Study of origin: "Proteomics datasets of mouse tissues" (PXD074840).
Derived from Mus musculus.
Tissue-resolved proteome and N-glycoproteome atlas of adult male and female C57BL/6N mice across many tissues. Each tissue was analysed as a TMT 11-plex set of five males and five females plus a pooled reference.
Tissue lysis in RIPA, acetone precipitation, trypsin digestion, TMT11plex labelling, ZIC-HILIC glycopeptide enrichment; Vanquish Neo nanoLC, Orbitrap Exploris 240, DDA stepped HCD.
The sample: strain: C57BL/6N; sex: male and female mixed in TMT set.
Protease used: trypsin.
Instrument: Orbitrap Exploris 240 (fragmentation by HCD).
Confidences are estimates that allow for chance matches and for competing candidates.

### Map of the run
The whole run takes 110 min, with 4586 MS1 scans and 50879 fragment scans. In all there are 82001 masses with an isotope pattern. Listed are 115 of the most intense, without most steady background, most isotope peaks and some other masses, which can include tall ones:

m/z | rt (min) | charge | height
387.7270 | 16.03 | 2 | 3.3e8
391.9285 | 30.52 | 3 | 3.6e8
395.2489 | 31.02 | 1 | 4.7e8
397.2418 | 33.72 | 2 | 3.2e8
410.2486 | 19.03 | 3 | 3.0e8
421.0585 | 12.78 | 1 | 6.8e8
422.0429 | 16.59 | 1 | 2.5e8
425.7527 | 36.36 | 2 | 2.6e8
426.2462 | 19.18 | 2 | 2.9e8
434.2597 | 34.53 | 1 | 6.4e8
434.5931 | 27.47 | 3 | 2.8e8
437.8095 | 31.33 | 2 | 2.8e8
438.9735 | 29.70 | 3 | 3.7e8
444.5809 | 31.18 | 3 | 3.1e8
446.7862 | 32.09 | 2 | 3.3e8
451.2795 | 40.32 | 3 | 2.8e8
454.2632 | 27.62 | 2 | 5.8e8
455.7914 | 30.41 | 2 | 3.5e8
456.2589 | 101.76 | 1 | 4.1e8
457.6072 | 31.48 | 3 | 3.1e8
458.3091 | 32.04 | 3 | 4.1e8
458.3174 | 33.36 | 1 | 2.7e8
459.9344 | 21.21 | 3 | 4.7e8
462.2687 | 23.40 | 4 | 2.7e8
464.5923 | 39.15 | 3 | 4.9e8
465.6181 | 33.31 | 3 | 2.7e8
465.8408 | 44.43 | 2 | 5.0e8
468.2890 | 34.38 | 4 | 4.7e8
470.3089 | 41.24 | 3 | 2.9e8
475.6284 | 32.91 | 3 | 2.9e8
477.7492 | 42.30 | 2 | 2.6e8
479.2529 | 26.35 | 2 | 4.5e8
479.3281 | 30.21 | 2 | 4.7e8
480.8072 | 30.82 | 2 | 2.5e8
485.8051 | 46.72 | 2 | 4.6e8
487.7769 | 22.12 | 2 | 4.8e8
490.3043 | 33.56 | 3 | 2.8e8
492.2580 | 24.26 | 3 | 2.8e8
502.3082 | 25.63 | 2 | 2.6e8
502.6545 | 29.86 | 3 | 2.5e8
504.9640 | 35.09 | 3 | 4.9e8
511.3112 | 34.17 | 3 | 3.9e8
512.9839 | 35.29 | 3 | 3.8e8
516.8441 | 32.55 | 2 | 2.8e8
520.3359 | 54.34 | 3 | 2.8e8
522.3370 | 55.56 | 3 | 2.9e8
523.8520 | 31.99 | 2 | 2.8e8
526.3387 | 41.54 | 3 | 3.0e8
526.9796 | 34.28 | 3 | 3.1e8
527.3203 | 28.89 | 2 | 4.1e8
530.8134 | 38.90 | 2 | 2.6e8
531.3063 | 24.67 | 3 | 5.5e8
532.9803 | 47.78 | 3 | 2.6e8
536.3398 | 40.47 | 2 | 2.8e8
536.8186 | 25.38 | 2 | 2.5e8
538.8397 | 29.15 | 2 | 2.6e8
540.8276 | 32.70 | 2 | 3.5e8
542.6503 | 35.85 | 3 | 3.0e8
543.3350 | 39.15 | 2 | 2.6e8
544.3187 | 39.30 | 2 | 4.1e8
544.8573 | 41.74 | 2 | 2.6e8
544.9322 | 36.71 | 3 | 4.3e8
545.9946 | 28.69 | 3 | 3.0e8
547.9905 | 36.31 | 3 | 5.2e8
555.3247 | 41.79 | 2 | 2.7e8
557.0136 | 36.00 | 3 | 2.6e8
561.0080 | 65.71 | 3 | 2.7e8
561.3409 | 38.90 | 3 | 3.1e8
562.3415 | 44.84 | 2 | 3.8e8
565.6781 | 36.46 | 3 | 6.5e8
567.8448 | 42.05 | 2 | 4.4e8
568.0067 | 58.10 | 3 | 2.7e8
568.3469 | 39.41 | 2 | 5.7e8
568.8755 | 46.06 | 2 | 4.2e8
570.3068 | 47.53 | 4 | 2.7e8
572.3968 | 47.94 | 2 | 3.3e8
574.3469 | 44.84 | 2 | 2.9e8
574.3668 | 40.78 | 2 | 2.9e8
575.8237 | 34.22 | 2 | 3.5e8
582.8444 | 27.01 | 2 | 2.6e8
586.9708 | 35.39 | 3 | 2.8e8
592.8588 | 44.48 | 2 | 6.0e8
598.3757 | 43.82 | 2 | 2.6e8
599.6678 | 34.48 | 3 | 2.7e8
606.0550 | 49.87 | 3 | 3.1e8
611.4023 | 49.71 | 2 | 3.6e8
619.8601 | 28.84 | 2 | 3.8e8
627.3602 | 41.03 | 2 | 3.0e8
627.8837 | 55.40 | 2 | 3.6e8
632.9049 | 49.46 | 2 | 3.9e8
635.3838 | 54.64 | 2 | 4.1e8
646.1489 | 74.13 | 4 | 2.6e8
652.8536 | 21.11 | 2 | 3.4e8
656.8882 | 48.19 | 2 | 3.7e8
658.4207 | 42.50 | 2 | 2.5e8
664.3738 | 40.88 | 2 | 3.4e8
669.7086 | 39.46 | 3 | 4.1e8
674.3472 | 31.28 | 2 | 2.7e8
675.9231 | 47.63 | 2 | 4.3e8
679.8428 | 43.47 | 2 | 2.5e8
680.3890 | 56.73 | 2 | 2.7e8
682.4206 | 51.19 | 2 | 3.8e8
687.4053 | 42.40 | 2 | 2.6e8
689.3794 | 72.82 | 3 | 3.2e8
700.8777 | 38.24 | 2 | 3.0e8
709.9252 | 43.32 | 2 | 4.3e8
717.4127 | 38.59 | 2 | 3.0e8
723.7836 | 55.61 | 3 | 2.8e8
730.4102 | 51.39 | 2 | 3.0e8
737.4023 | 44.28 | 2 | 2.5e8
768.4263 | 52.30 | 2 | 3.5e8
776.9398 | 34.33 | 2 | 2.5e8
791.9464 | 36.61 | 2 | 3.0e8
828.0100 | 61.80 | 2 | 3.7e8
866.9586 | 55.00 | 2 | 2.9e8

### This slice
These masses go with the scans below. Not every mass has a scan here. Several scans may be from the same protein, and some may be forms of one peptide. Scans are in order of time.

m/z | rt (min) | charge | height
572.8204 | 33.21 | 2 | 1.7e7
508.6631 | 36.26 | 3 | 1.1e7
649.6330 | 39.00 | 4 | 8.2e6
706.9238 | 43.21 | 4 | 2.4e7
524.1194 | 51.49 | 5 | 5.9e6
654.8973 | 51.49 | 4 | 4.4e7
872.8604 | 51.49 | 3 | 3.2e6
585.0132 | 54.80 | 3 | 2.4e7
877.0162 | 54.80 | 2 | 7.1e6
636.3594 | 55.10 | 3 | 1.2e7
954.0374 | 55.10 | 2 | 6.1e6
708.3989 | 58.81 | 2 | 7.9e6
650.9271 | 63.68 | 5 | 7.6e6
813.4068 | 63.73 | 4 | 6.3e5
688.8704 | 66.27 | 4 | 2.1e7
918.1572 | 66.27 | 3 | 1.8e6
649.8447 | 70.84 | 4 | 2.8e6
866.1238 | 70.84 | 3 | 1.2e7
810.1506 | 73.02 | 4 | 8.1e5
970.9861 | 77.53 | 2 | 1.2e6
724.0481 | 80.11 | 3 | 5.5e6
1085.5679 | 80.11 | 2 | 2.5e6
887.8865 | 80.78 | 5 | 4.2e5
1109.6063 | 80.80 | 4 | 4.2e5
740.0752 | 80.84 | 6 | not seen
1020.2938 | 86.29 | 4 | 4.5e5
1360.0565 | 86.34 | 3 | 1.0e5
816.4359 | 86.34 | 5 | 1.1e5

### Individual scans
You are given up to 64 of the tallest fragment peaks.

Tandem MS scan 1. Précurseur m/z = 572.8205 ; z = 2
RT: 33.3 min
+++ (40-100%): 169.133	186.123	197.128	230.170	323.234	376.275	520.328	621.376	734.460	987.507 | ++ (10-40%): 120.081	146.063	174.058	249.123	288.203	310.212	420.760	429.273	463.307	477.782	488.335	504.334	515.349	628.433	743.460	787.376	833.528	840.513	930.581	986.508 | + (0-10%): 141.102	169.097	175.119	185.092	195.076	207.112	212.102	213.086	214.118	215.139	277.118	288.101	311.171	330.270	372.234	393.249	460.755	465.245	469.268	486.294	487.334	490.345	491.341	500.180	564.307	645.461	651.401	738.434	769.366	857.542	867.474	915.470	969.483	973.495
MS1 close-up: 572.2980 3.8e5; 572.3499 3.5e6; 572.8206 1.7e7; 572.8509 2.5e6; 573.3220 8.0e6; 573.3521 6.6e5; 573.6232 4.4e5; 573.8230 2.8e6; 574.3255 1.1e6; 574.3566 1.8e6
Suggested sequence: [Acetyl]-MNPDLRK[TMT6plex] (prob. 0.99)
Peak assignments: 146.063 is a1, 174.058 is b1, 230.170 is tag ion, 288.101 is b2, 372.234 is y4-17^2, 376.275 is y1, 420.760 is y5-17^2, 429.273 is y5^2, 477.782 is y6-17^2, 486.294 is y6^2, 500.180 is b4, 515.349 is y2-17, 564.307 is precursor-17^2, 628.433 is y3-17, 645.461 is y3, 743.460 is y4-17, 769.366 is b6, 840.513 is y5-17, 857.542 is y5

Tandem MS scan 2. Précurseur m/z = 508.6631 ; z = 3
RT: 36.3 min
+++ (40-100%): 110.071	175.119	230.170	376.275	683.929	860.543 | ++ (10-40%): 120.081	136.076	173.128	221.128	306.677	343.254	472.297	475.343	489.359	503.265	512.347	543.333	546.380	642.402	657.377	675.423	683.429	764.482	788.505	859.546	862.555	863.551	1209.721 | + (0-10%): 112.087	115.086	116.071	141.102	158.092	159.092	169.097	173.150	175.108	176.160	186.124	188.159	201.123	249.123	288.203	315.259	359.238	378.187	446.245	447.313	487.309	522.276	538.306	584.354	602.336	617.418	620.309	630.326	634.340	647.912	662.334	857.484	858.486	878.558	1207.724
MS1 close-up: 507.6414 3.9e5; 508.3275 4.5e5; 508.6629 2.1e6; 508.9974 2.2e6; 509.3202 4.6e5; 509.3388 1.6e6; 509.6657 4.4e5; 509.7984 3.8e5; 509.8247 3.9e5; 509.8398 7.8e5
Suggested sequence: [TMT6plex]-YEVAVK[TMT6plex]K[TMT6plex] (prob. 0.85); else something unlisted (prob. 0.15)
Peak assignments: 136.076 is imm Y, 230.170 is tag ion, 376.275 is y1, 522.276 is b2

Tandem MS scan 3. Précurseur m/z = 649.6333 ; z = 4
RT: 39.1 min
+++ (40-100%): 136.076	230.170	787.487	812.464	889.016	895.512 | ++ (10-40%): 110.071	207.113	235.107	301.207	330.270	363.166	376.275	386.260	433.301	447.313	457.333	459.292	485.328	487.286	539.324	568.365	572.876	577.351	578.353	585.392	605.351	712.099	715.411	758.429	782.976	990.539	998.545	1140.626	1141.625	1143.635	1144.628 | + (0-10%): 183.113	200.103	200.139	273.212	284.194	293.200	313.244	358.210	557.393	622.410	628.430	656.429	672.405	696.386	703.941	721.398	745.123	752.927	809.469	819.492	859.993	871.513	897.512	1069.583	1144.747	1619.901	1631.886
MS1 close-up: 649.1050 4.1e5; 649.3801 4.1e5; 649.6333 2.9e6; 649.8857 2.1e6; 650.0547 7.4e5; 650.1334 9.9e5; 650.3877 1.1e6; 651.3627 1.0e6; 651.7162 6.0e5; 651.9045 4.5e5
Suggested sequence: YAQVK[TMT6plex]PDGTYVK[TMT6plex]PLSNK[TMT6plex] (prob. 0.99)
Peak assignments: 136.076 is imm Y, 207.113 is a2, 230.170 is tag ion, 235.107 is b2, 363.166 is b3, 376.275 is y1, 572.876 is y6^2, 577.351 is y3, 585.392 is QVK[TMT6plex] internal, 622.410 is y7^2, 656.429 is AQVK[TMT6plex] internal, 703.941 is y8^2, 712.099 is y13^3, 745.123 is y14^3, 782.976 is y10^2, 787.487 is y5, 819.492 is b5, 889.016 is y12^2, 1144.747 is y6

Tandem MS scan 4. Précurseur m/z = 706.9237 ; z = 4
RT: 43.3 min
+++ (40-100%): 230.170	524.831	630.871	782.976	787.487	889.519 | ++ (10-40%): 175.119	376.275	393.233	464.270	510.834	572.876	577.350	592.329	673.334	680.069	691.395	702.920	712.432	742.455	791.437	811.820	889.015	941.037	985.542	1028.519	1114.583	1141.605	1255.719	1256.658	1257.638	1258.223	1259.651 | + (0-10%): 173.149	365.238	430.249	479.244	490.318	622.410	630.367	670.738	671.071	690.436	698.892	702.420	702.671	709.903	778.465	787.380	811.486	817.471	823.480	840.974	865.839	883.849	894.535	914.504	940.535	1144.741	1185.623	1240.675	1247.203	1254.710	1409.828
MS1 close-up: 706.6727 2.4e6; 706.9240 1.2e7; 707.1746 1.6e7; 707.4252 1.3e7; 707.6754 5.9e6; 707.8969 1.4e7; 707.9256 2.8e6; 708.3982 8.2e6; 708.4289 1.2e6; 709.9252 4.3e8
Against scan 3, the neutral mass is about 229.16 Da heavier. Recurring here: that scan's y1, y3, y5, y6, y6^2, y7^2, y10^2 and y12^2. Shifted by that mass: that scan's b2 to 464.270, b3 to 592.329.
Suggested sequence: [TMT6plex]-YAQVK[TMT6plex]PDGTYVK[TMT6plex]PLSNK[TMT6plex] (prob. 0.99)
Peak assignments: 230.170 is tag ion, 365.238 is a1, 376.275 is y1, 393.233 is b1, 464.270 is b2, 490.318 is y2, 524.831 is b5^2, 572.876 is y6^2, 577.350 is y3, 592.329 is b3, 622.410 is y7^2, 630.871 is b7^2, 680.069 is b12^3, 690.436 is y4, 691.395 is b4, 702.420 is precursor-18^4, 702.671 is precursor-17^4, 702.920 is precursor-17^4+i, 709.903 is b9^2, 782.976 is y10^2, 787.487 is y5, 791.437 is b10^2, 811.486 is y16^3, 811.820 is y16^3+i, 840.974 is b11^2, 889.015 is y12^2, 1144.741 is y6

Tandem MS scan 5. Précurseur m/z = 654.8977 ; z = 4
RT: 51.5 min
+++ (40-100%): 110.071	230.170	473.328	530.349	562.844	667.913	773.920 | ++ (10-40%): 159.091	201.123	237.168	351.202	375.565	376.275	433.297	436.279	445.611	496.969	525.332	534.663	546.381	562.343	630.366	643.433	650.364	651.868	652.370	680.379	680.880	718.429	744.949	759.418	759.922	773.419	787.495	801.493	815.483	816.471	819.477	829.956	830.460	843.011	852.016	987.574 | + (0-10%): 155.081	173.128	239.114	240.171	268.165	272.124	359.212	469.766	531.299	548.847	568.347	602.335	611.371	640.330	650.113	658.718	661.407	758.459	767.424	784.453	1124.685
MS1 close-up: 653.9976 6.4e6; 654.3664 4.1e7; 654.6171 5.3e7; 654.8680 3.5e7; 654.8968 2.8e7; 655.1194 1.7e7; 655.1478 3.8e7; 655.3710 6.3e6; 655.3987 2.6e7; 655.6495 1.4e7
Suggested sequence: [TMT6plex]-EIGTHK[TMT6plex]PLPGITVGDIGPK[TMT6plex] (prob. 0.99)
Peak assignments: 110.071 is imm H, 155.081 is PG internal, 173.128 is TV-28 internal, 201.123 is TV internal, 230.170 is tag ion, 237.168 is y2^2, 239.114 is TH internal, 268.165 is LPG internal, 272.124 is VGD internal, 359.212 is b1, 375.565 is b6^3, 376.275 is y1, 445.611 is b8^3, 473.328 is y2, 496.969 is b10^3, 530.349 is y3, 534.663 is b11^3, 562.844 is b6^2, 568.347 is b12^3, 611.371 is b7^2, 630.366 is b4, 643.433 is y4, 658.718 is b15^3, 667.913 is b8^2, 744.949 is b10^2, 758.459 is y5, 767.424 is b5, 801.493 is b11^2, 815.483 is y6, 843.011 is b12-18^2, 852.016 is b12^2, 987.574 is b15^2, 1124.685 is b6

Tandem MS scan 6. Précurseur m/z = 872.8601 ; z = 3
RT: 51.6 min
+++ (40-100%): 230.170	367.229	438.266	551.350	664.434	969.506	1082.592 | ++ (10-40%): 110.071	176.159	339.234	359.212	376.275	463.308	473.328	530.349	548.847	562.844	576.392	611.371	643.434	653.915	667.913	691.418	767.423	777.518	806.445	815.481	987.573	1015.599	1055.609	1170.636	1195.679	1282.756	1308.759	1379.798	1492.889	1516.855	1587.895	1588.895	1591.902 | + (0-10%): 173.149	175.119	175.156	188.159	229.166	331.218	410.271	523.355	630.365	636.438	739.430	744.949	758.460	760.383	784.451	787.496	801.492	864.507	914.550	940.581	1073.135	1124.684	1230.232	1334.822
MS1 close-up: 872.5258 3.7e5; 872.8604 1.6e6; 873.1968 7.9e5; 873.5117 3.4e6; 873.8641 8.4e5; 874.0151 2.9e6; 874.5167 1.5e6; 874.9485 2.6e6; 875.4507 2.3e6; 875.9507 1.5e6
The same neutral mass as scan 5, in a different charge state and at about the same time. Shared peaks include scan 5's b11^2, b15^2, y1, y2, y3, y4, y5 and y6.
Suggested sequence: [TMT6plex]-EIGTHK[TMT6plex]PLPGITVGDIGPK[TMT6plex] (prob. 0.99)
Peak assignments: 110.071 is imm H, 230.170 is tag ion, 331.218 is a1, 359.212 is b1, 376.275 is y1, 473.328 is y2, 530.349 is y3, 562.844 is b6^2, 611.371 is b7^2, 630.365 is b4, 643.434 is y4, 667.913 is b8^2, 739.430 is a5, 744.949 is b10^2, 758.460 is y5, 767.423 is b5, 801.492 is b11^2, 815.481 is y6, 914.550 is y7, 987.573 is b15^2, 1015.599 is y8, 1073.135 is y17^2, 1124.684 is b6, 1282.756 is y11, 1334.822 is b8, 1492.889 is y13
Probable co-eluting peptide: [TMT6plex]-HALIIYDDLSK[TMT6plex] [z=2] - 438.266 is b2, 463.308 is y2, 551.350 is b3, 576.392 is y3, 664.434 is b4, 691.418 is y4, 777.518 is b5, 806.445 is y5, 940.581 is b6, 969.506 is y6, 1055.609 is b7, 1082.592 is y7, 1170.636 is b8, 1195.679 is y8, 1308.759 is y9, 1379.798 is y10

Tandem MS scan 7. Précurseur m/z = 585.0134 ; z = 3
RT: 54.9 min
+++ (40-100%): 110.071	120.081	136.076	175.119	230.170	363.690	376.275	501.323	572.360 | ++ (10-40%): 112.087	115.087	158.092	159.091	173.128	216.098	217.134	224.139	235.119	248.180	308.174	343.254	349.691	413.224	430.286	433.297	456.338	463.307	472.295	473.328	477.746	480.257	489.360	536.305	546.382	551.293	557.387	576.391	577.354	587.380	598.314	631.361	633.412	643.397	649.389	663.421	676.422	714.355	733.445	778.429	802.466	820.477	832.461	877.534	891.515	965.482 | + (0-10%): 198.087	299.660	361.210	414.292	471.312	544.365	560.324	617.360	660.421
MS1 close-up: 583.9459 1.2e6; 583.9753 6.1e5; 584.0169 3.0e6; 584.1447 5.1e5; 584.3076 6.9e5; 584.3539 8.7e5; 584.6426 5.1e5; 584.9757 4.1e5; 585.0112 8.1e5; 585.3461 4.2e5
Suggested sequence: [TMT6plex]-SFLVGSAAQSLSK[TMT6plex] (prob. 0.98)
Peak assignments: 120.081 is imm F, 198.087 is GSA-18 internal, 216.098 is GSA internal, 230.170 is tag ion, 376.275 is y1, 463.307 is y2, 576.391 is y3, 577.354 is b3, 663.421 is y4, 676.422 is b4, 733.445 is b5, 802.466 is b6-18, 820.477 is b6, 891.515 is b7

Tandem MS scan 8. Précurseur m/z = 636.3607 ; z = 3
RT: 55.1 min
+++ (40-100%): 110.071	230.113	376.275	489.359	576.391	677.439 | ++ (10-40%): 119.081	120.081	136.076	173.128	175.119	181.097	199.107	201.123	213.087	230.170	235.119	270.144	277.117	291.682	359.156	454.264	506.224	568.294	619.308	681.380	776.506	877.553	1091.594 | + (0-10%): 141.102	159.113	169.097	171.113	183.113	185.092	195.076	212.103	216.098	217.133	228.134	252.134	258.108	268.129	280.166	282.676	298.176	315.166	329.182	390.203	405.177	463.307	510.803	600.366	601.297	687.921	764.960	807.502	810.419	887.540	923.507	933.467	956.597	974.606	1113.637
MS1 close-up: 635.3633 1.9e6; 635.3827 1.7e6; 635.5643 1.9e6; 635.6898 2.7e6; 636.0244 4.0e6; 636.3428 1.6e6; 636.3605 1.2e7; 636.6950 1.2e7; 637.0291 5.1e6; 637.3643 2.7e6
Suggested sequence: TQEFILNSPTVTSIK[TMT6plex] (prob. 0.99)
Peak assignments: 120.081 is imm F, 171.113 is PT-28 internal, 173.128 is TV-28 internal, 181.097 is PT-18 internal, 183.113 is TV-18 internal, 185.092 is SP internal, 199.107 is PT internal, 201.123 is TV internal, 212.103 is b2-18, 213.087 is b2-17, 228.134 is LN internal, 230.113 is b2, 230.170 is tag ion, 258.108 is QE internal, 277.117 is EF internal, 280.166 is PTV-18 internal, 298.176 is PTV internal, 315.166 is LNS internal, 359.156 is b3, 376.275 is y1, 390.203 is EFI internal, 405.177 is QEF internal, 489.359 is y2, 506.224 is b4, 576.391 is y3, 601.297 is b5-18, 619.308 is b5, 677.439 is y4, 776.506 is y5, 877.553 is y6, 933.467 is b8, 956.597 is y7-18, 974.606 is y7

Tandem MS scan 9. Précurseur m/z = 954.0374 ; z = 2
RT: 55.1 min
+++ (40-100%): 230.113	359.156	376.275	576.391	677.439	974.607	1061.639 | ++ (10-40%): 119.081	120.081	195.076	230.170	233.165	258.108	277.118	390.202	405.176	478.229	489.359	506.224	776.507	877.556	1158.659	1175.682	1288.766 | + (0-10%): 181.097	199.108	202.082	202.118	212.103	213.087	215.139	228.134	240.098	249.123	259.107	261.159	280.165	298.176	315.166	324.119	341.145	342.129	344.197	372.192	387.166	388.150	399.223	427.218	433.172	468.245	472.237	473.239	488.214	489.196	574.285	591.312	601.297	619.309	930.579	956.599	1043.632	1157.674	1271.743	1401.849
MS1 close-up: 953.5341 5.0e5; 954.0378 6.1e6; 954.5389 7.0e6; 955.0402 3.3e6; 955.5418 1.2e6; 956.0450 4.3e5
The same neutral mass as scan 8, in a different charge state and at about the same time. Shared peaks include that scan's b5, y1, y2, y3, y4, y5, y6 and y7.
Suggested sequence: TQEFILNSPTVTSIK[TMT6plex] (prob. 0.99)
Peak assignments: 120.081 is imm F, 181.097 is PT-18 internal, 199.108 is PT internal, 202.082 is NS internal, 202.118 is a2, 212.103 is b2-18, 213.087 is b2-17, 228.134 is LN internal, 230.113 is b2, 230.170 is tag ion, 233.165 is FI-28 internal, 240.098 is QE-18 internal, 249.123 is EF-28 internal, 258.108 is QE internal, 259.107 is EF-18 internal, 261.159 is FI internal, 277.118 is EF internal, 280.165 is PTV-18 internal, 298.176 is PTV internal, 315.166 is LNS internal, 341.145 is b3-18, 342.129 is b3-17, 359.156 is b3, 372.192 is EFI-18 internal, 376.275 is y1, 387.166 is QEF-18 internal, 390.202 is EFI internal, 399.223 is PTVT internal, 405.176 is QEF internal, 478.229 is a4, 488.214 is b4-18, 489.196 is b4-17, 489.359 is y2, 506.224 is b4, 576.391 is y3, 591.312 is a5, 601.297 is b5-18, 619.309 is b5, 677.439 is y4, 776.507 is y5, 877.556 is y6, 956.599 is y7-18, 974.607 is y7, 1043.632 is y8-18, 1061.639 is y8, 1157.674 is y9-18, 1158.659 is y9-17, 1175.682 is y9, 1271.743 is y10-17, 1288.766 is y10, 1401.849 is y11

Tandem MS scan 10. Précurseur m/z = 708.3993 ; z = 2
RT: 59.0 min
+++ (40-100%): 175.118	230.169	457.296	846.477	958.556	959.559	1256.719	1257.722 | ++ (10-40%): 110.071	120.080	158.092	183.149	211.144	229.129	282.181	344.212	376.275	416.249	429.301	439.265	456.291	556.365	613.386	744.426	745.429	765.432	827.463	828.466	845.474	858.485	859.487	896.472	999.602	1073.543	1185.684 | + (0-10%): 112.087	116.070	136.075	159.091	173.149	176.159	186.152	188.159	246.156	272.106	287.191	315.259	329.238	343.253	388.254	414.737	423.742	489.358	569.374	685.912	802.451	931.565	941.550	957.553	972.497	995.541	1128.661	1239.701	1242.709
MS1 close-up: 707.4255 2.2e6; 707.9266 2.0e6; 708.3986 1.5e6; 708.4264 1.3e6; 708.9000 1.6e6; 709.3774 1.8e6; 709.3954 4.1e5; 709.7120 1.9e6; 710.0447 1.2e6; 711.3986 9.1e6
Suggested sequence: [TMT6plex]-LTYGTMVFVR (prob. 0.99)
Peak assignments: 112.087 is imm R-17, 120.080 is imm F, 136.075 is imm Y, 158.092 is y1-17, 175.118 is y1, 230.169 is tag ion, 315.259 is a1, 343.253 is b1, 765.432 is b5, 896.472 is b6, 972.497 is y8, 995.541 is b7, 1073.543 is y9

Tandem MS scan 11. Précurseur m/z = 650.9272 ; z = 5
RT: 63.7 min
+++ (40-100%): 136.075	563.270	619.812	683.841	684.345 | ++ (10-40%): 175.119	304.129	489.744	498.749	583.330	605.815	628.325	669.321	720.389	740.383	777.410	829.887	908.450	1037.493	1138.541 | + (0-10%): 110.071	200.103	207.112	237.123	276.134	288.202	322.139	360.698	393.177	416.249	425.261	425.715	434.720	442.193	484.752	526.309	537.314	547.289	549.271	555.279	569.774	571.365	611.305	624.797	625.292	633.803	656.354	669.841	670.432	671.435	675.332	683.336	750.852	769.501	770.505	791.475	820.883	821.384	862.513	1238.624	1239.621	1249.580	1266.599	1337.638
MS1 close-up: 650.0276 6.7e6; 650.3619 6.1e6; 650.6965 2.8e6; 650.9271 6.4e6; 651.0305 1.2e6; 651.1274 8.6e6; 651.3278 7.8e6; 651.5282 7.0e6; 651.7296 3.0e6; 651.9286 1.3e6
Suggested sequence: [TMT6plex]-WMHPSQELQIIGTYAQTEMGHGTHLR (prob. 0.99)
Peak assignments: 110.071 is imm H, 136.075 is imm Y, 175.119 is y1, 200.103 is AQ internal, 288.202 is y2, 304.129 is GTY-18 internal, 322.139 is GTY internal, 360.698 is y6^2, 393.177 is GTYA internal, 416.249 is b1, 425.261 is y3, 425.715 is b5-18^2, 434.720 is b5^2, 442.193 is PSQE internal, 489.744 is b6-18^2, 498.749 is b6^2, 526.309 is y4, 547.289 is b2, 555.279 is PSQEL internal, 563.270 is b7^2, 569.774 is y10^2, 583.330 is y5, 619.812 is b8^2, 624.797 is y11-18^2, 625.292 is y11-17^2, 633.803 is y11^2, 656.354 is a3, 669.321 is y12^2, 675.332 is b9-17^2, 683.336 is PSQELQ internal, 683.841 is b9^2, 684.345 is b3, 720.389 is y6, 740.383 is b10^2, 750.852 is y13^2, 777.410 is y7, 820.883 is y15-18^2, 821.384 is y15-18^2+i, 829.887 is y15^2, 908.450 is y8, 1037.493 is y9, 1138.541 is y10, 1238.624 is b8, 1239.621 is b8+i, 1249.580 is y11-17, 1266.599 is y11, 1337.638 is y12

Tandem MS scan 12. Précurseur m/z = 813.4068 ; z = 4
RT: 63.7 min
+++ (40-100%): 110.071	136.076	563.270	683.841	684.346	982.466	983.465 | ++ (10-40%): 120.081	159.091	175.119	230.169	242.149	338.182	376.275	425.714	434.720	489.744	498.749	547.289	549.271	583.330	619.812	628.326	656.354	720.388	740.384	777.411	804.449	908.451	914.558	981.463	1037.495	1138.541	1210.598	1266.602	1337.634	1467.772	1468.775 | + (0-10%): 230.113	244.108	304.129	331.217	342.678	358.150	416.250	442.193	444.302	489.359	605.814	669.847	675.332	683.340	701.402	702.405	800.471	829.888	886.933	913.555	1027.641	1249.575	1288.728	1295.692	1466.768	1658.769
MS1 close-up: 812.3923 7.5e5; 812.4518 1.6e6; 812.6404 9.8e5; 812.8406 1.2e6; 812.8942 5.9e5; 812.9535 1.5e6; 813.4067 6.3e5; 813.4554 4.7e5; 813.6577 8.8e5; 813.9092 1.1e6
The same neutral mass as scan 11, in a different charge state and at about the same time. The peaks in common include scan 11's y6, y7, y8, y9, y10, y11, y12 and y15^2.
Suggested sequence: [TMT6plex]-WMHPSQELQIIGTYAQTEMGHGTHLR (prob. 0.99)
Peak assignments: 110.071 is imm H, 136.076 is imm Y, 159.091 is imm W, 175.119 is y1, 230.113 is QT internal, 230.169 is tag ion, 242.149 is LQ internal, 342.678 is b3^2, 416.250 is b1, 425.714 is b5-18^2, 434.720 is b5^2, 442.193 is PSQE internal, 489.744 is b6-18^2, 498.749 is b6^2, 547.289 is b2, 563.270 is b7^2, 583.330 is y5, 619.812 is b8^2, 656.354 is a3, 675.332 is b9-17^2, 683.340 is PSQELQ internal, 683.841 is b9^2, 684.346 is b3, 720.388 is y6, 740.384 is b10^2, 777.411 is y7, 829.888 is y15^2, 908.451 is y8, 1037.495 is y9, 1138.541 is y10, 1249.575 is y11-17, 1266.602 is y11, 1337.634 is y12, 1658.769 is y15

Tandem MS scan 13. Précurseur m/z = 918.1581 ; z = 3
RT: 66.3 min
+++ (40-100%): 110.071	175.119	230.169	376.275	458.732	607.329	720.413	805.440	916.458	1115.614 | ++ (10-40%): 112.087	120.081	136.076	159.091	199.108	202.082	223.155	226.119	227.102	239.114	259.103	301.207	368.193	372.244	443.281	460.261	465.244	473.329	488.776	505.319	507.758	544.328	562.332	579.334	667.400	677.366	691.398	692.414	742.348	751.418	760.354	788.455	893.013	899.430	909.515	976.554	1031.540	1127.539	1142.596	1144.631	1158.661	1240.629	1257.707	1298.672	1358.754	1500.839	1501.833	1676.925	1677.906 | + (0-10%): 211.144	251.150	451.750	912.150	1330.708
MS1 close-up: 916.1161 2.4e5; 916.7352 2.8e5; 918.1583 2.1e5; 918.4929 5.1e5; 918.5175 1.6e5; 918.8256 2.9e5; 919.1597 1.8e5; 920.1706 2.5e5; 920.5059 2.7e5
Suggested sequence: [TMT6plex]-AAATFNPELITHILDGSPENTRR (prob. 0.99)
Peak assignments: 110.071 is imm H, 112.087 is imm R-17, 120.081 is imm F, 175.119 is y1, 230.169 is tag ion, 301.207 is b1, 372.244 is b2, 443.281 is b3, 458.732 is y8^2, 544.328 is b4, 691.398 is b5, 805.440 is b6, 899.430 is y8-17, 912.150 is precursor-18^3, 916.458 is y8, 1031.540 is b8, 1127.539 is y10-17, 1240.629 is y11-17, 1257.707 is b10, 1358.754 is b11

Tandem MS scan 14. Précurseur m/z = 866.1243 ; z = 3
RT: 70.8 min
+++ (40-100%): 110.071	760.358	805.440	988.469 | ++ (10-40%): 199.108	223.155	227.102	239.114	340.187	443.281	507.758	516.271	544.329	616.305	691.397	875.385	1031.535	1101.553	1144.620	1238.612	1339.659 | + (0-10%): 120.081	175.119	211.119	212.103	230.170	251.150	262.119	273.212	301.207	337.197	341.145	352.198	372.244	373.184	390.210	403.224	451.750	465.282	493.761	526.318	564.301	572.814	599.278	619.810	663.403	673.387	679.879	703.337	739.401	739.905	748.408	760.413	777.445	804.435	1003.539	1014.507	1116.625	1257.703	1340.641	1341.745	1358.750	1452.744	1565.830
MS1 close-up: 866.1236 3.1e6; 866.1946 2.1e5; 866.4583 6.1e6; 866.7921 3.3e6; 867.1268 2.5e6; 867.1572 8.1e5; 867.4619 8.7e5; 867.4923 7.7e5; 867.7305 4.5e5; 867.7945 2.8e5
Relative to scan 13, the neutral mass is about 156.10 Da lighter. Shared peaks include that scan's b3, b4, b5, b6, b8, b10, b11 and y1. Moved by the same mass: that scan's y8 to 760.358 (y7 here).
Suggested sequence: [TMT6plex]-AAATFNPELITHILDGSPENTR (prob. 0.99)
Peak assignments: 110.071 is imm H, 120.081 is imm F, 175.119 is y1, 199.108 is PE-28 internal, 211.119 is TH-28 internal, 212.103 is NP internal, 223.155 is HI-28 internal, 227.102 is PE internal, 230.170 is tag ion, 239.114 is TH internal, 251.150 is HI internal, 262.119 is FN internal, 273.212 is a1, 301.207 is b1, 340.187 is PEL internal, 341.145 is NPE internal, 352.198 is ITH internal, 372.244 is b2, 373.184 is y3-17, 390.210 is y3, 443.281 is b3, 465.282 is LITH internal, 526.318 is b4-18, 544.329 is b4, 599.278 is y5-17, 616.305 is y5, 619.810 is y11^2, 663.403 is a5, 673.387 is b5-18, 691.397 is b5, 703.337 is y6, 739.401 is b12-18^2, 739.905 is b12-18^2+i, 748.408 is b12^2, 760.358 is y7, 777.445 is a6, 805.440 is b6, 875.385 is y8, 988.469 is y9, 1003.539 is a8, 1014.507 is b8-17, 1031.535 is b8, 1101.553 is y10, 1116.625 is a9, 1144.620 is b9, 1238.612 is y11, 1257.703 is b10, 1339.659 is y12, 1358.750 is b11, 1452.744 is y13, 1565.830 is y14

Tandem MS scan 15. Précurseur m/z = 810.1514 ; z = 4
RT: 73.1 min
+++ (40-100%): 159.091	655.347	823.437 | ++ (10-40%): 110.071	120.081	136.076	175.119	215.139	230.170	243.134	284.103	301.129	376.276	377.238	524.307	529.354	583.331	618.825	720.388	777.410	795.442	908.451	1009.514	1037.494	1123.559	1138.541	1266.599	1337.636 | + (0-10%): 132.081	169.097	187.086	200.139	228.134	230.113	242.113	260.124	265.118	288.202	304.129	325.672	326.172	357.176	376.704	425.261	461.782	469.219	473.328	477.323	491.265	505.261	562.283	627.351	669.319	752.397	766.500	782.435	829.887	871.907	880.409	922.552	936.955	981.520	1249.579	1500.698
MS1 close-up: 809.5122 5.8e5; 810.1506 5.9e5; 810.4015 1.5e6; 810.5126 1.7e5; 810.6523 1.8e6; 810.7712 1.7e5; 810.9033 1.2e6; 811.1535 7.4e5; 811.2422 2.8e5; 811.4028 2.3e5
Suggested sequence: [TMT6plex]-FFMPAWNLEITGTYAQTEMGHGTHLR (prob. 0.99)
Peak assignments: 110.071 is imm H, 120.081 is imm F, 136.076 is imm Y, 159.091 is imm W, 169.097 is PA internal, 175.119 is y1, 200.139 is NL-28 internal, 215.139 is IT internal, 228.134 is NL internal, 230.113 is QT internal, 230.170 is tag ion, 242.113 is TGT-18 internal, 243.134 is LE internal, 260.124 is TGT internal, 265.118 is TY internal, 288.202 is y2, 301.129 is WN internal, 357.176 is NLE internal, 377.238 is b1, 425.261 is y3, 469.219 is PAWN internal, 524.307 is b2, 583.331 is y5, 627.351 is a3, 655.347 is b3, 669.319 is y12^2, 720.388 is y6, 752.397 is b4, 777.410 is y7, 795.442 is a5, 823.437 is b5, 829.887 is y15^2, 880.409 is y16^2, 908.451 is y8, 936.955 is y17^2, 981.520 is a6, 1009.514 is b6, 1037.494 is y9, 1123.559 is b7, 1138.541 is y10, 1249.579 is y11-17, 1266.599 is y11, 1337.636 is y12, 1500.698 is y13

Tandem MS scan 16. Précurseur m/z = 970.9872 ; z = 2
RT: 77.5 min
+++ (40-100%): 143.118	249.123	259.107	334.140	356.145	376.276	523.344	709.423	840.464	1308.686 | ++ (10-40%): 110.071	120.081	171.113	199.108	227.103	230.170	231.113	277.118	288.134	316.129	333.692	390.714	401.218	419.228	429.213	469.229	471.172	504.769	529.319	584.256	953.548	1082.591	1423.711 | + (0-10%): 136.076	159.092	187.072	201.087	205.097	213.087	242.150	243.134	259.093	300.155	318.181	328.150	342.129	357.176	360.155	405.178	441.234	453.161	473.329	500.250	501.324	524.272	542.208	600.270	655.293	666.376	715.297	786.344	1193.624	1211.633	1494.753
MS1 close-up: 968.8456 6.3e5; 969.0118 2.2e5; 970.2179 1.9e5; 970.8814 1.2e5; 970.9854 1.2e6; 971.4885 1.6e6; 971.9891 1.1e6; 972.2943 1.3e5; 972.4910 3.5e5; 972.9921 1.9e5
Suggested sequence: EFGIADPEEIMWFK[TMT6plex] (prob. 0.99)
Peak assignments: 120.081 is imm F, 143.118 is GI-28 internal, 159.092 is imm W, 171.113 is GI internal, 187.072 is AD internal, 199.108 is PE-28 internal, 205.097 is FG internal, 213.087 is DP internal, 227.103 is PE internal, 230.170 is tag ion, 242.150 is GIA internal, 243.134 is EI internal, 249.123 is a2, 259.093 is EE internal, 259.107 is b2-18, 277.118 is b2, 300.155 is IAD internal, 316.129 is b3-18, 318.181 is FGI internal, 334.140 is b3, 342.129 is DPE internal, 356.145 is PEE internal, 357.176 is GIAD internal, 376.276 is y1, 429.213 is b4-18, 469.229 is PEEI internal, 471.172 is DPEE internal, 500.250 is b5-18, 523.344 is y2, 600.270 is PEEIM internal, 709.423 is y3, 786.344 is PEEIMW internal, 840.464 is y4, 953.548 is y5, 1082.591 is y6, 1193.624 is y7-18, 1211.633 is y7, 1308.686 is y8, 1423.711 is y9, 1494.753 is y10

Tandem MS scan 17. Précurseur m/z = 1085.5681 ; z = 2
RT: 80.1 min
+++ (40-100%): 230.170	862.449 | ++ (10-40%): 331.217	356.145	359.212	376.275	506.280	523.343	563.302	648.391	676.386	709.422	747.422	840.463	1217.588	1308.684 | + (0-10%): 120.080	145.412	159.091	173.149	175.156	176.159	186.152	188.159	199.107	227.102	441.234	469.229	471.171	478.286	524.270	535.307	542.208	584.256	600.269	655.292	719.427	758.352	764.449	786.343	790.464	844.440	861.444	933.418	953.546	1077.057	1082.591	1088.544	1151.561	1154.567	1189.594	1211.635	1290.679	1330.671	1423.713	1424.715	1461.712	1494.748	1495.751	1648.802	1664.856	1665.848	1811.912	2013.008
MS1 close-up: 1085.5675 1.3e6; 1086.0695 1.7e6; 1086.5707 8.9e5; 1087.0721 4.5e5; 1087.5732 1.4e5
Relative to scan 16, this peptide measures about 229.16 Da heavier. Recurring here: scan 16's y3, y4, y5, y6, y7, y8, y9 and y10. Shifted by that mass: that scan's b2 to 506.280, b3 to 563.302.
Suggested sequence: [TMT6plex]-EFGIADPEEIMWFK[TMT6plex] (prob. 0.99)
Peak assignments: 120.080 is imm F, 159.091 is imm W, 199.107 is PE-28 internal, 227.102 is PE internal, 230.170 is tag ion, 331.217 is a1, 356.145 is PEE internal, 359.212 is b1, 376.275 is y1, 469.229 is PEEI internal, 471.171 is DPEE internal, 478.286 is a2, 506.280 is b2, 523.343 is y2, 535.307 is a3, 563.302 is b3, 600.269 is PEEIM internal, 648.391 is a4, 676.386 is b4, 709.422 is y3, 719.427 is a5, 747.422 is b5, 786.343 is PEEIMW internal, 840.463 is y4, 844.440 is b6-18, 862.449 is b6, 953.546 is y5, 1077.057 is precursor-17^2, 1082.591 is y6, 1088.544 is b8, 1189.594 is a9, 1211.635 is y7, 1217.588 is b9, 1290.679 is y8-18, 1308.684 is y8, 1330.671 is b10, 1423.713 is y9, 1424.715 is y9+i, 1461.712 is b11, 1494.748 is y10, 1495.751 is y10+i, 1664.856 is y12, 1665.848 is y12+i, 1811.912 is y13

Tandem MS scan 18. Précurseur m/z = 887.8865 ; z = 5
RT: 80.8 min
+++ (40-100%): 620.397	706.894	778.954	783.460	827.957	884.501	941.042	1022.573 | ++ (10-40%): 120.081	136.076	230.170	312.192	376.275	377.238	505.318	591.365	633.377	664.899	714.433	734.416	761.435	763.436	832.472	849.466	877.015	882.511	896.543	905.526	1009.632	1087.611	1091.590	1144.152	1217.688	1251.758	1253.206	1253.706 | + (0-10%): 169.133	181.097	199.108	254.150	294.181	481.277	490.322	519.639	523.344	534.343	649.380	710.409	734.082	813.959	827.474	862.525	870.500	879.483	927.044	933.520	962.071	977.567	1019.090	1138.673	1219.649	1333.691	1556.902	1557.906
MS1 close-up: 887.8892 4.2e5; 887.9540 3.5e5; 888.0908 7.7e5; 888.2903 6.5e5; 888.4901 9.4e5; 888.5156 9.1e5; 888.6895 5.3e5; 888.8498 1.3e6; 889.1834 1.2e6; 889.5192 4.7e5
Suggested sequence: [TMT6plex]-K[TMT6plex]LHMVNFVEPVGLNYSMFIPTLLNQGTTAQQEK[TMT6plex] (prob. 0.99)
Peak assignments: 120.081 is imm F, 136.076 is imm Y, 181.097 is PT-18 internal, 199.108 is PT internal, 230.170 is tag ion, 254.150 is PVG internal, 294.181 is IPT-18 internal, 312.192 is IPT internal, 376.275 is y1, 481.277 is PVGLN internal, 505.318 is y2, 519.639 is b9^3, 534.343 is b5^2, 591.365 is b6^2, 633.377 is y3, 664.899 is b7^2, 714.433 is b8^2, 734.082 is b15^3, 734.416 is b15^3+i, 761.435 is y4, 778.954 is b9^2, 827.474 is b10^2, 832.472 is y5, 877.015 is b11^2, 879.483 is y14^2, 905.526 is b12^2, 933.520 is y6, 962.071 is b13^2, 1019.090 is b14^2, 1091.590 is y8, 1219.649 is y9, 1333.691 is y10, 1556.902 is b9, 1557.906 is b9+i
Probable co-eluting peptide: [TMT6plex]-FLGYTEK[TMT6plex]DLELLYPFK[TMT6plex] [z=3] - 490.322 is b2, 523.344 is y2, 620.397 is y3, 710.409 is b4, 783.460 is y4, 896.543 is y5, 1009.632 is y6, 1138.673 is y7, 1251.758 is y8

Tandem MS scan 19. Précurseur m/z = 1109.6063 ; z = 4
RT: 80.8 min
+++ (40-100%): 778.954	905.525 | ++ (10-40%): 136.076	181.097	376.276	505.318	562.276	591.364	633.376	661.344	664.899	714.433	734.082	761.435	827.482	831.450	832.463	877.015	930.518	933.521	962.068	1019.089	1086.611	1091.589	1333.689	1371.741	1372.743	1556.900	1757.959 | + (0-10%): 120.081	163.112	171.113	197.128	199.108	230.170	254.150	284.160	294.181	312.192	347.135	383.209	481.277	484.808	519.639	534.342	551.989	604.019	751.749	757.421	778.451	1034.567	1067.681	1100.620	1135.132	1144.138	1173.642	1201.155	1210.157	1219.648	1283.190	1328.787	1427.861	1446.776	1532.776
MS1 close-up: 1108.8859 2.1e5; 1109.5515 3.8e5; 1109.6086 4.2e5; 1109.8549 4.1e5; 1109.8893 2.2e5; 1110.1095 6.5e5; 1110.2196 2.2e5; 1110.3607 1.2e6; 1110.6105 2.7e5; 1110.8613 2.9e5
The same neutral mass as scan 18, at another charge and at about the same time. Recurring here: scan 18's y1, y2, y3, y4, y6, y8, y9 and y10.
Suggested sequence: [TMT6plex]-K[TMT6plex]LHMVNFVEPVGLNYSMFIPTLLNQGTTAQQEK[TMT6plex] (prob. 0.99)
Peak assignments: 120.081 is imm F, 136.076 is imm Y, 171.113 is GL internal, 181.097 is PT-18 internal, 197.128 is PV internal, 199.108 is PT internal, 230.170 is tag ion, 254.150 is PVG internal, 294.181 is IPT-18 internal, 312.192 is IPT internal, 376.276 is y1, 481.277 is PVGLN internal, 484.808 is b4^2, 505.318 is y2, 519.639 is b9^3, 534.342 is b5^2, 551.989 is b10^3, 591.364 is b6^2, 604.019 is b12^3, 633.376 is y3, 664.899 is b7^2, 714.433 is b8^2, 734.082 is b15^3, 761.435 is y4, 778.954 is b9^2, 827.482 is b10^2, 877.015 is b11^2, 905.525 is b12^2, 933.521 is y6, 962.068 is b13^2, 1019.089 is b14^2, 1034.567 is y7, 1067.681 is b5, 1091.589 is y8, 1100.620 is b15^2, 1135.132 is b16-18^2, 1144.138 is b16^2, 1219.648 is y9, 1283.190 is b18^2, 1328.787 is b7, 1333.689 is y10, 1427.861 is b8, 1446.776 is y11, 1556.900 is b9, 1757.959 is y14

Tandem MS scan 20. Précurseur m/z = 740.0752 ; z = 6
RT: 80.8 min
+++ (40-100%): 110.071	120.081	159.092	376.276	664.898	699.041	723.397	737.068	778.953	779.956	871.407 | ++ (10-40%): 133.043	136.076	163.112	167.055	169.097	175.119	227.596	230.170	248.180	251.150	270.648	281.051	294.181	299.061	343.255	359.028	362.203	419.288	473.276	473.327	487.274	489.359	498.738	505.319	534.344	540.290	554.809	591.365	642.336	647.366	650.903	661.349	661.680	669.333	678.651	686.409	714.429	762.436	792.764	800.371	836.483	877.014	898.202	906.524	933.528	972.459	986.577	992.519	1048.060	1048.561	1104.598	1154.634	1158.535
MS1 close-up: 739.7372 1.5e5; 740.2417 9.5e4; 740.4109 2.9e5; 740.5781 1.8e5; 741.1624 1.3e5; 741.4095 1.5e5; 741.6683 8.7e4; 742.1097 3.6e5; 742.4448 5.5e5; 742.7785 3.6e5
The same neutral mass as scan 18, at another charge and at about the same time. Shared peaks include that scan's b6^2, b7^2, b8^2, b9^2, b11^2, y1, y2 and y6.
Suggested sequence: [TMT6plex]-K[TMT6plex]LHMVNFVEPVGLNYSMFIPTLLNQGTTAQQEK[TMT6plex] (prob. 0.90)
Peak assignments: 110.071 is imm H, 120.081 is imm F, 136.076 is imm Y, 230.170 is tag ion, 376.276 is y1, 419.288 is b3^2, 505.319 is y2, 534.344 is b5^2, 591.365 is b6^2, 642.336 is y32^6, 664.898 is b7^2, 714.429 is b8^2, 737.068 is precursor-18^6, 778.953 is b9^2, 877.014 is b11^2, 933.528 is y6

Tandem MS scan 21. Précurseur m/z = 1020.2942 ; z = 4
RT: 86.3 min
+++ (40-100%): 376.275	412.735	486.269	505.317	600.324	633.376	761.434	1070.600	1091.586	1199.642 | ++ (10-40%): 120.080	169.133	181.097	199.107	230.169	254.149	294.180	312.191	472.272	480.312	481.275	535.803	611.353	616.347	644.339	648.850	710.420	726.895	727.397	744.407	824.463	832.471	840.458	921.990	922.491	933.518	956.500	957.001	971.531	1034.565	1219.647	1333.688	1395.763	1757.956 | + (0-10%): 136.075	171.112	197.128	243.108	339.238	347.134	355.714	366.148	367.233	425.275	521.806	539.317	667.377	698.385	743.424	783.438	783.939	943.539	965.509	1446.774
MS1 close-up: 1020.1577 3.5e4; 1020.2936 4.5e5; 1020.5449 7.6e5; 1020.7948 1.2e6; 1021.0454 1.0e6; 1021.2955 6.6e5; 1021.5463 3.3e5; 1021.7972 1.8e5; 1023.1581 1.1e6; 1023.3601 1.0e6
Against scan 19, this peptide measures about 357.25 Da lighter. Recurring here: that scan's y4, y6, y7, y8, y9, y10, y11 and y14. Moved by the same mass, divided by the ion's charge: scan 19's b5 to 710.420 (b4 here), b5^2 to 355.714 (b4^2 here), b6^2 to 412.735 (b5^2 here), b7 to 971.531 (b6 here), b7^2 to 486.269 (b6^2 here).
Suggested sequence: [TMT6plex]-LHMVNFVEPVGLNYSMFIPTLLNQGTTAQQEK[TMT6plex] (prob. 0.99)
Peak assignments: 120.080 is imm F, 136.075 is imm Y, 169.133 is PV-28 internal, 171.112 is GL internal, 181.097 is PT-18 internal, 197.128 is PV internal, 199.107 is PT internal, 230.169 is tag ion, 243.108 is NQ internal, 254.149 is PVG internal, 294.180 is IPT-18 internal, 312.191 is IPT internal, 355.714 is b4^2, 366.148 is SMF internal, 367.233 is PVGL internal, 376.275 is y1, 412.735 is b5^2, 425.275 is IPTL internal, 480.312 is b2, 481.275 is PVGLN internal, 486.269 is b6^2, 505.317 is y2, 535.803 is b7^2, 539.317 is PTLLN internal, 600.324 is b8^2, 611.353 is b3, 616.347 is y3-17, 633.376 is y3, 644.339 is PVGLNY internal, 648.850 is b9^2, 667.377 is PTLLNQ internal, 698.385 is b10^2, 710.420 is b4, 726.895 is b11^2, 727.397 is b11^2+i, 743.424 is y4-18, 744.407 is y4-17, 761.434 is y4, 783.438 is b12^2, 783.939 is b12^2+i, 824.463 is b5, 832.471 is y5, 840.458 is b13^2, 921.990 is b14^2, 922.491 is b14^2+i, 933.518 is y6, 943.539 is a6, 956.500 is b15-18^2, 957.001 is b15-17^2, 965.509 is b15^2, 971.531 is b6, 1034.565 is y7, 1070.600 is b7, 1091.586 is y8, 1199.642 is b8, 1219.647 is y9, 1333.688 is y10, 1395.763 is b10, 1446.774 is y11, 1757.956 is y14

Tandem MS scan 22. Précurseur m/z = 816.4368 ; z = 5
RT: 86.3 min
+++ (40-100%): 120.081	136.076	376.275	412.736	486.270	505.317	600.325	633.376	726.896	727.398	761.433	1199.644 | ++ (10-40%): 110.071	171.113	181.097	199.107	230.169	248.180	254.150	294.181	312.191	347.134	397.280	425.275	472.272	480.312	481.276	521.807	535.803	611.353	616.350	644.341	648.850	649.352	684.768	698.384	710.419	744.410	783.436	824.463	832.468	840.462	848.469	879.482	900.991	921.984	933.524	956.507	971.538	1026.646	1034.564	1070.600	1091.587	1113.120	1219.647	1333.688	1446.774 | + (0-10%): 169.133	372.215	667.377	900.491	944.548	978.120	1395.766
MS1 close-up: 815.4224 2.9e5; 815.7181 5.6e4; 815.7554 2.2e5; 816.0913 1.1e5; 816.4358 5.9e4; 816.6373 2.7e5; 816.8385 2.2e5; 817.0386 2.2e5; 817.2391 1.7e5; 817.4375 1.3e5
Same neutral mass as scan 21, in a different charge state and at about the same time. The peaks in common include scan 21's y4, y5, y6, y7, y8, y9, y10 and y11.
Suggested sequence: [TMT6plex]-LHMVNFVEPVGLNYSMFIPTLLNQGTTAQQEK[TMT6plex] (prob. 0.99)
Peak assignments: 110.071 is imm H, 120.081 is imm F, 136.076 is imm Y, 171.113 is GL internal, 181.097 is PT-18 internal, 199.107 is PT internal, 230.169 is tag ion, 254.150 is PVG internal, 294.181 is IPT-18 internal, 312.191 is IPT internal, 372.215 is y4-18^2, 376.275 is y1, 412.736 is b5^2, 425.275 is IPTL internal, 480.312 is b2, 481.276 is PVGLN internal, 486.270 is b6^2, 505.317 is y2, 535.803 is b7^2, 600.325 is b8^2, 611.353 is b3, 616.350 is y3-17, 633.376 is y3, 644.341 is PVGLNY internal, 648.850 is b9^2, 649.352 is b9^2+i, 667.377 is PTLLNQ internal, 698.384 is b10^2, 710.419 is b4, 726.896 is b11^2, 727.398 is b11^2+i, 744.410 is y4-17, 761.433 is y4, 783.436 is b12^2, 824.463 is b5, 832.468 is y5, 840.462 is b13^2, 879.482 is y14^2, 921.984 is b14^2, 933.524 is y6, 956.507 is b15-18^2, 971.538 is b6, 1034.564 is y7, 1070.600 is b7, 1091.587 is y8, 1199.644 is b8, 1219.647 is y9, 1333.688 is y10, 1395.766 is b10, 1446.774 is y11

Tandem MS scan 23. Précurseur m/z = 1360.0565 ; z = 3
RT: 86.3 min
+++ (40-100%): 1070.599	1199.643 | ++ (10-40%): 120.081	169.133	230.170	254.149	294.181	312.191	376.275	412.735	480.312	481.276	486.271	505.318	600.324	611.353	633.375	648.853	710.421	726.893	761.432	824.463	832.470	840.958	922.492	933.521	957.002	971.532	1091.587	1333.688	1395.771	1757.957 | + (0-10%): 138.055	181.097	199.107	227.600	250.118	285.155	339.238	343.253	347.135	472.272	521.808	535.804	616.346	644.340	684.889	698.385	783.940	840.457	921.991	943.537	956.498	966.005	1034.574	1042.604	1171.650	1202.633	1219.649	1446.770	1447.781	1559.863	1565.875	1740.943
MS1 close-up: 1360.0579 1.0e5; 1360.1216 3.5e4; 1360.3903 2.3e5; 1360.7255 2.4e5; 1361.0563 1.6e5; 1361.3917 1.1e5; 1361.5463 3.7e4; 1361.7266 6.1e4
Same neutral mass as scan 21, at another charge and at about the same time. The peaks in common include scan 21's y5, y6, y7, y8, y9, y10, y11 and y14.
Suggested sequence: [TMT6plex]-LHMVNFVEPVGLNYSMFIPTLLNQGTTAQQEK[TMT6plex] (prob. 0.99)
Peak assignments: 120.081 is imm F, 181.097 is PT-18 internal, 199.107 is PT internal, 230.170 is tag ion, 254.149 is PVG internal, 285.155 is GLN internal, 294.181 is IPT-18 internal, 312.191 is IPT internal, 343.253 is b1, 376.275 is y1, 412.735 is b5^2, 480.312 is b2, 481.276 is PVGLN internal, 486.271 is b6^2, 505.318 is y2, 535.804 is b7^2, 600.324 is b8^2, 611.353 is b3, 616.346 is y3-17, 633.375 is y3, 644.340 is PVGLNY internal, 648.853 is b9^2, 698.385 is b10^2, 710.421 is b4, 726.893 is b11^2, 761.432 is y4, 824.463 is b5, 832.470 is y5, 840.457 is b13^2, 921.991 is b14^2, 922.492 is b14^2+i, 933.521 is y6, 943.537 is a6, 956.498 is b15-18^2, 957.002 is b15-17^2, 971.532 is b6, 1034.574 is y7, 1042.604 is a7, 1070.599 is b7, 1091.587 is y8, 1171.650 is a8, 1199.643 is b8, 1219.649 is y9, 1333.688 is y10, 1395.771 is b10, 1446.770 is y11, 1447.781 is y11+i, 1559.863 is y12, 1565.875 is b12, 1740.943 is y14-17, 1757.957 is y14

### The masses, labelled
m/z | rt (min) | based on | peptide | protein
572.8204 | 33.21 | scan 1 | [Acetyl]-MNPDLRK[TMT6plex] | Acox1
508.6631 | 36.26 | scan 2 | [TMT6plex]-YEVAVK[TMT6plex]K[TMT6plex] | Acox1
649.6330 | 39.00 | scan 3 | YAQVK[TMT6plex]PDGTYVK[TMT6plex]PLSNK[TMT6plex] | Acox1
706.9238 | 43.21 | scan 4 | [TMT6plex]-YAQVK[TMT6plex]PDGTYVK[TMT6plex]PLSNK[TMT6plex] | Acox1
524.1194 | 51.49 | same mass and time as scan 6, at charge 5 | [TMT6plex]-EIGTHK[TMT6plex]PLPGITVGDIGPK[TMT6plex] | Acox1
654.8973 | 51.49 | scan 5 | [TMT6plex]-EIGTHK[TMT6plex]PLPGITVGDIGPK[TMT6plex] | Acox1
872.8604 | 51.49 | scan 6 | [TMT6plex]-EIGTHK[TMT6plex]PLPGITVGDIGPK[TMT6plex] | Acox1
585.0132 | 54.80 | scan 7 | [TMT6plex]-SFLVGSAAQSLSK[TMT6plex] | Acox1
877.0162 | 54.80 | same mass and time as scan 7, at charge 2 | [TMT6plex]-SFLVGSAAQSLSK[TMT6plex] | Acox1
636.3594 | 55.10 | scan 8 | TQEFILNSPTVTSIK[TMT6plex] | Acox1
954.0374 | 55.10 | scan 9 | TQEFILNSPTVTSIK[TMT6plex] | Acox1
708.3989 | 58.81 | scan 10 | [TMT6plex]-LTYGTMVFVR | Acox1
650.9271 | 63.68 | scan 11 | [TMT6plex]-WMHPSQELQIIGTYAQTEMGHGTHLR | Acox1
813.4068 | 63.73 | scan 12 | [TMT6plex]-WMHPSQELQIIGTYAQTEMGHGTHLR | Acox1
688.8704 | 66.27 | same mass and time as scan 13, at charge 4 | [TMT6plex]-AAATFNPELITHILDGSPENTRR | Acox1
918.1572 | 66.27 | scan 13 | [TMT6plex]-AAATFNPELITHILDGSPENTRR | Acox1
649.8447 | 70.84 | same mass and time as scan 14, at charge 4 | [TMT6plex]-AAATFNPELITHILDGSPENTR | Acox1
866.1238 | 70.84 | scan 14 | [TMT6plex]-AAATFNPELITHILDGSPENTR | Acox1
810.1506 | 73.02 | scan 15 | [TMT6plex]-FFMPAWNLEITGTYAQTEMGHGTHLR | a variant or close relative of Acox1
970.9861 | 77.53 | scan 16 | EFGIADPEEIMWFK[TMT6plex] | Acox1
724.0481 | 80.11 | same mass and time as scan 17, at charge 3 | [TMT6plex]-EFGIADPEEIMWFK[TMT6plex] | Acox1
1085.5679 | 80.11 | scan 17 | [TMT6plex]-EFGIADPEEIMWFK[TMT6plex] | Acox1
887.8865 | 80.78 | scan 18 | [TMT6plex]-K[TMT6plex]LHMVNFVEPVGLNYSMFIPTLLNQGTTAQQEK[TMT6plex] | Acox1
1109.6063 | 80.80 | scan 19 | [TMT6plex]-K[TMT6plex]LHMVNFVEPVGLNYSMFIPTLLNQGTTAQQEK[TMT6plex] | Acox1
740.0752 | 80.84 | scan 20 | [TMT6plex]-K[TMT6plex]LHMVNFVEPVGLNYSMFIPTLLNQGTTAQQEK[TMT6plex] | Acox1
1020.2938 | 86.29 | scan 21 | [TMT6plex]-LHMVNFVEPVGLNYSMFIPTLLNQGTTAQQEK[TMT6plex] | Acox1
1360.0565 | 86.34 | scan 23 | [TMT6plex]-LHMVNFVEPVGLNYSMFIPTLLNQGTTAQQEK[TMT6plex] | Acox1
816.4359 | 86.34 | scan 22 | [TMT6plex]-LHMVNFVEPVGLNYSMFIPTLLNQGTTAQQEK[TMT6plex] | Acox1

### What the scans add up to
- Scans 1, 2, 3, 4, 5, 6, 7, 8, 9, 10, 11, 12, 13, 14, 15, 16, 17, 18, 19, 20, 21, 22 and 23: 14 peptides of Peroxisomal acyl-coenzyme A oxidase 1 (Acox1, Q9R0H0) or of its close relatives.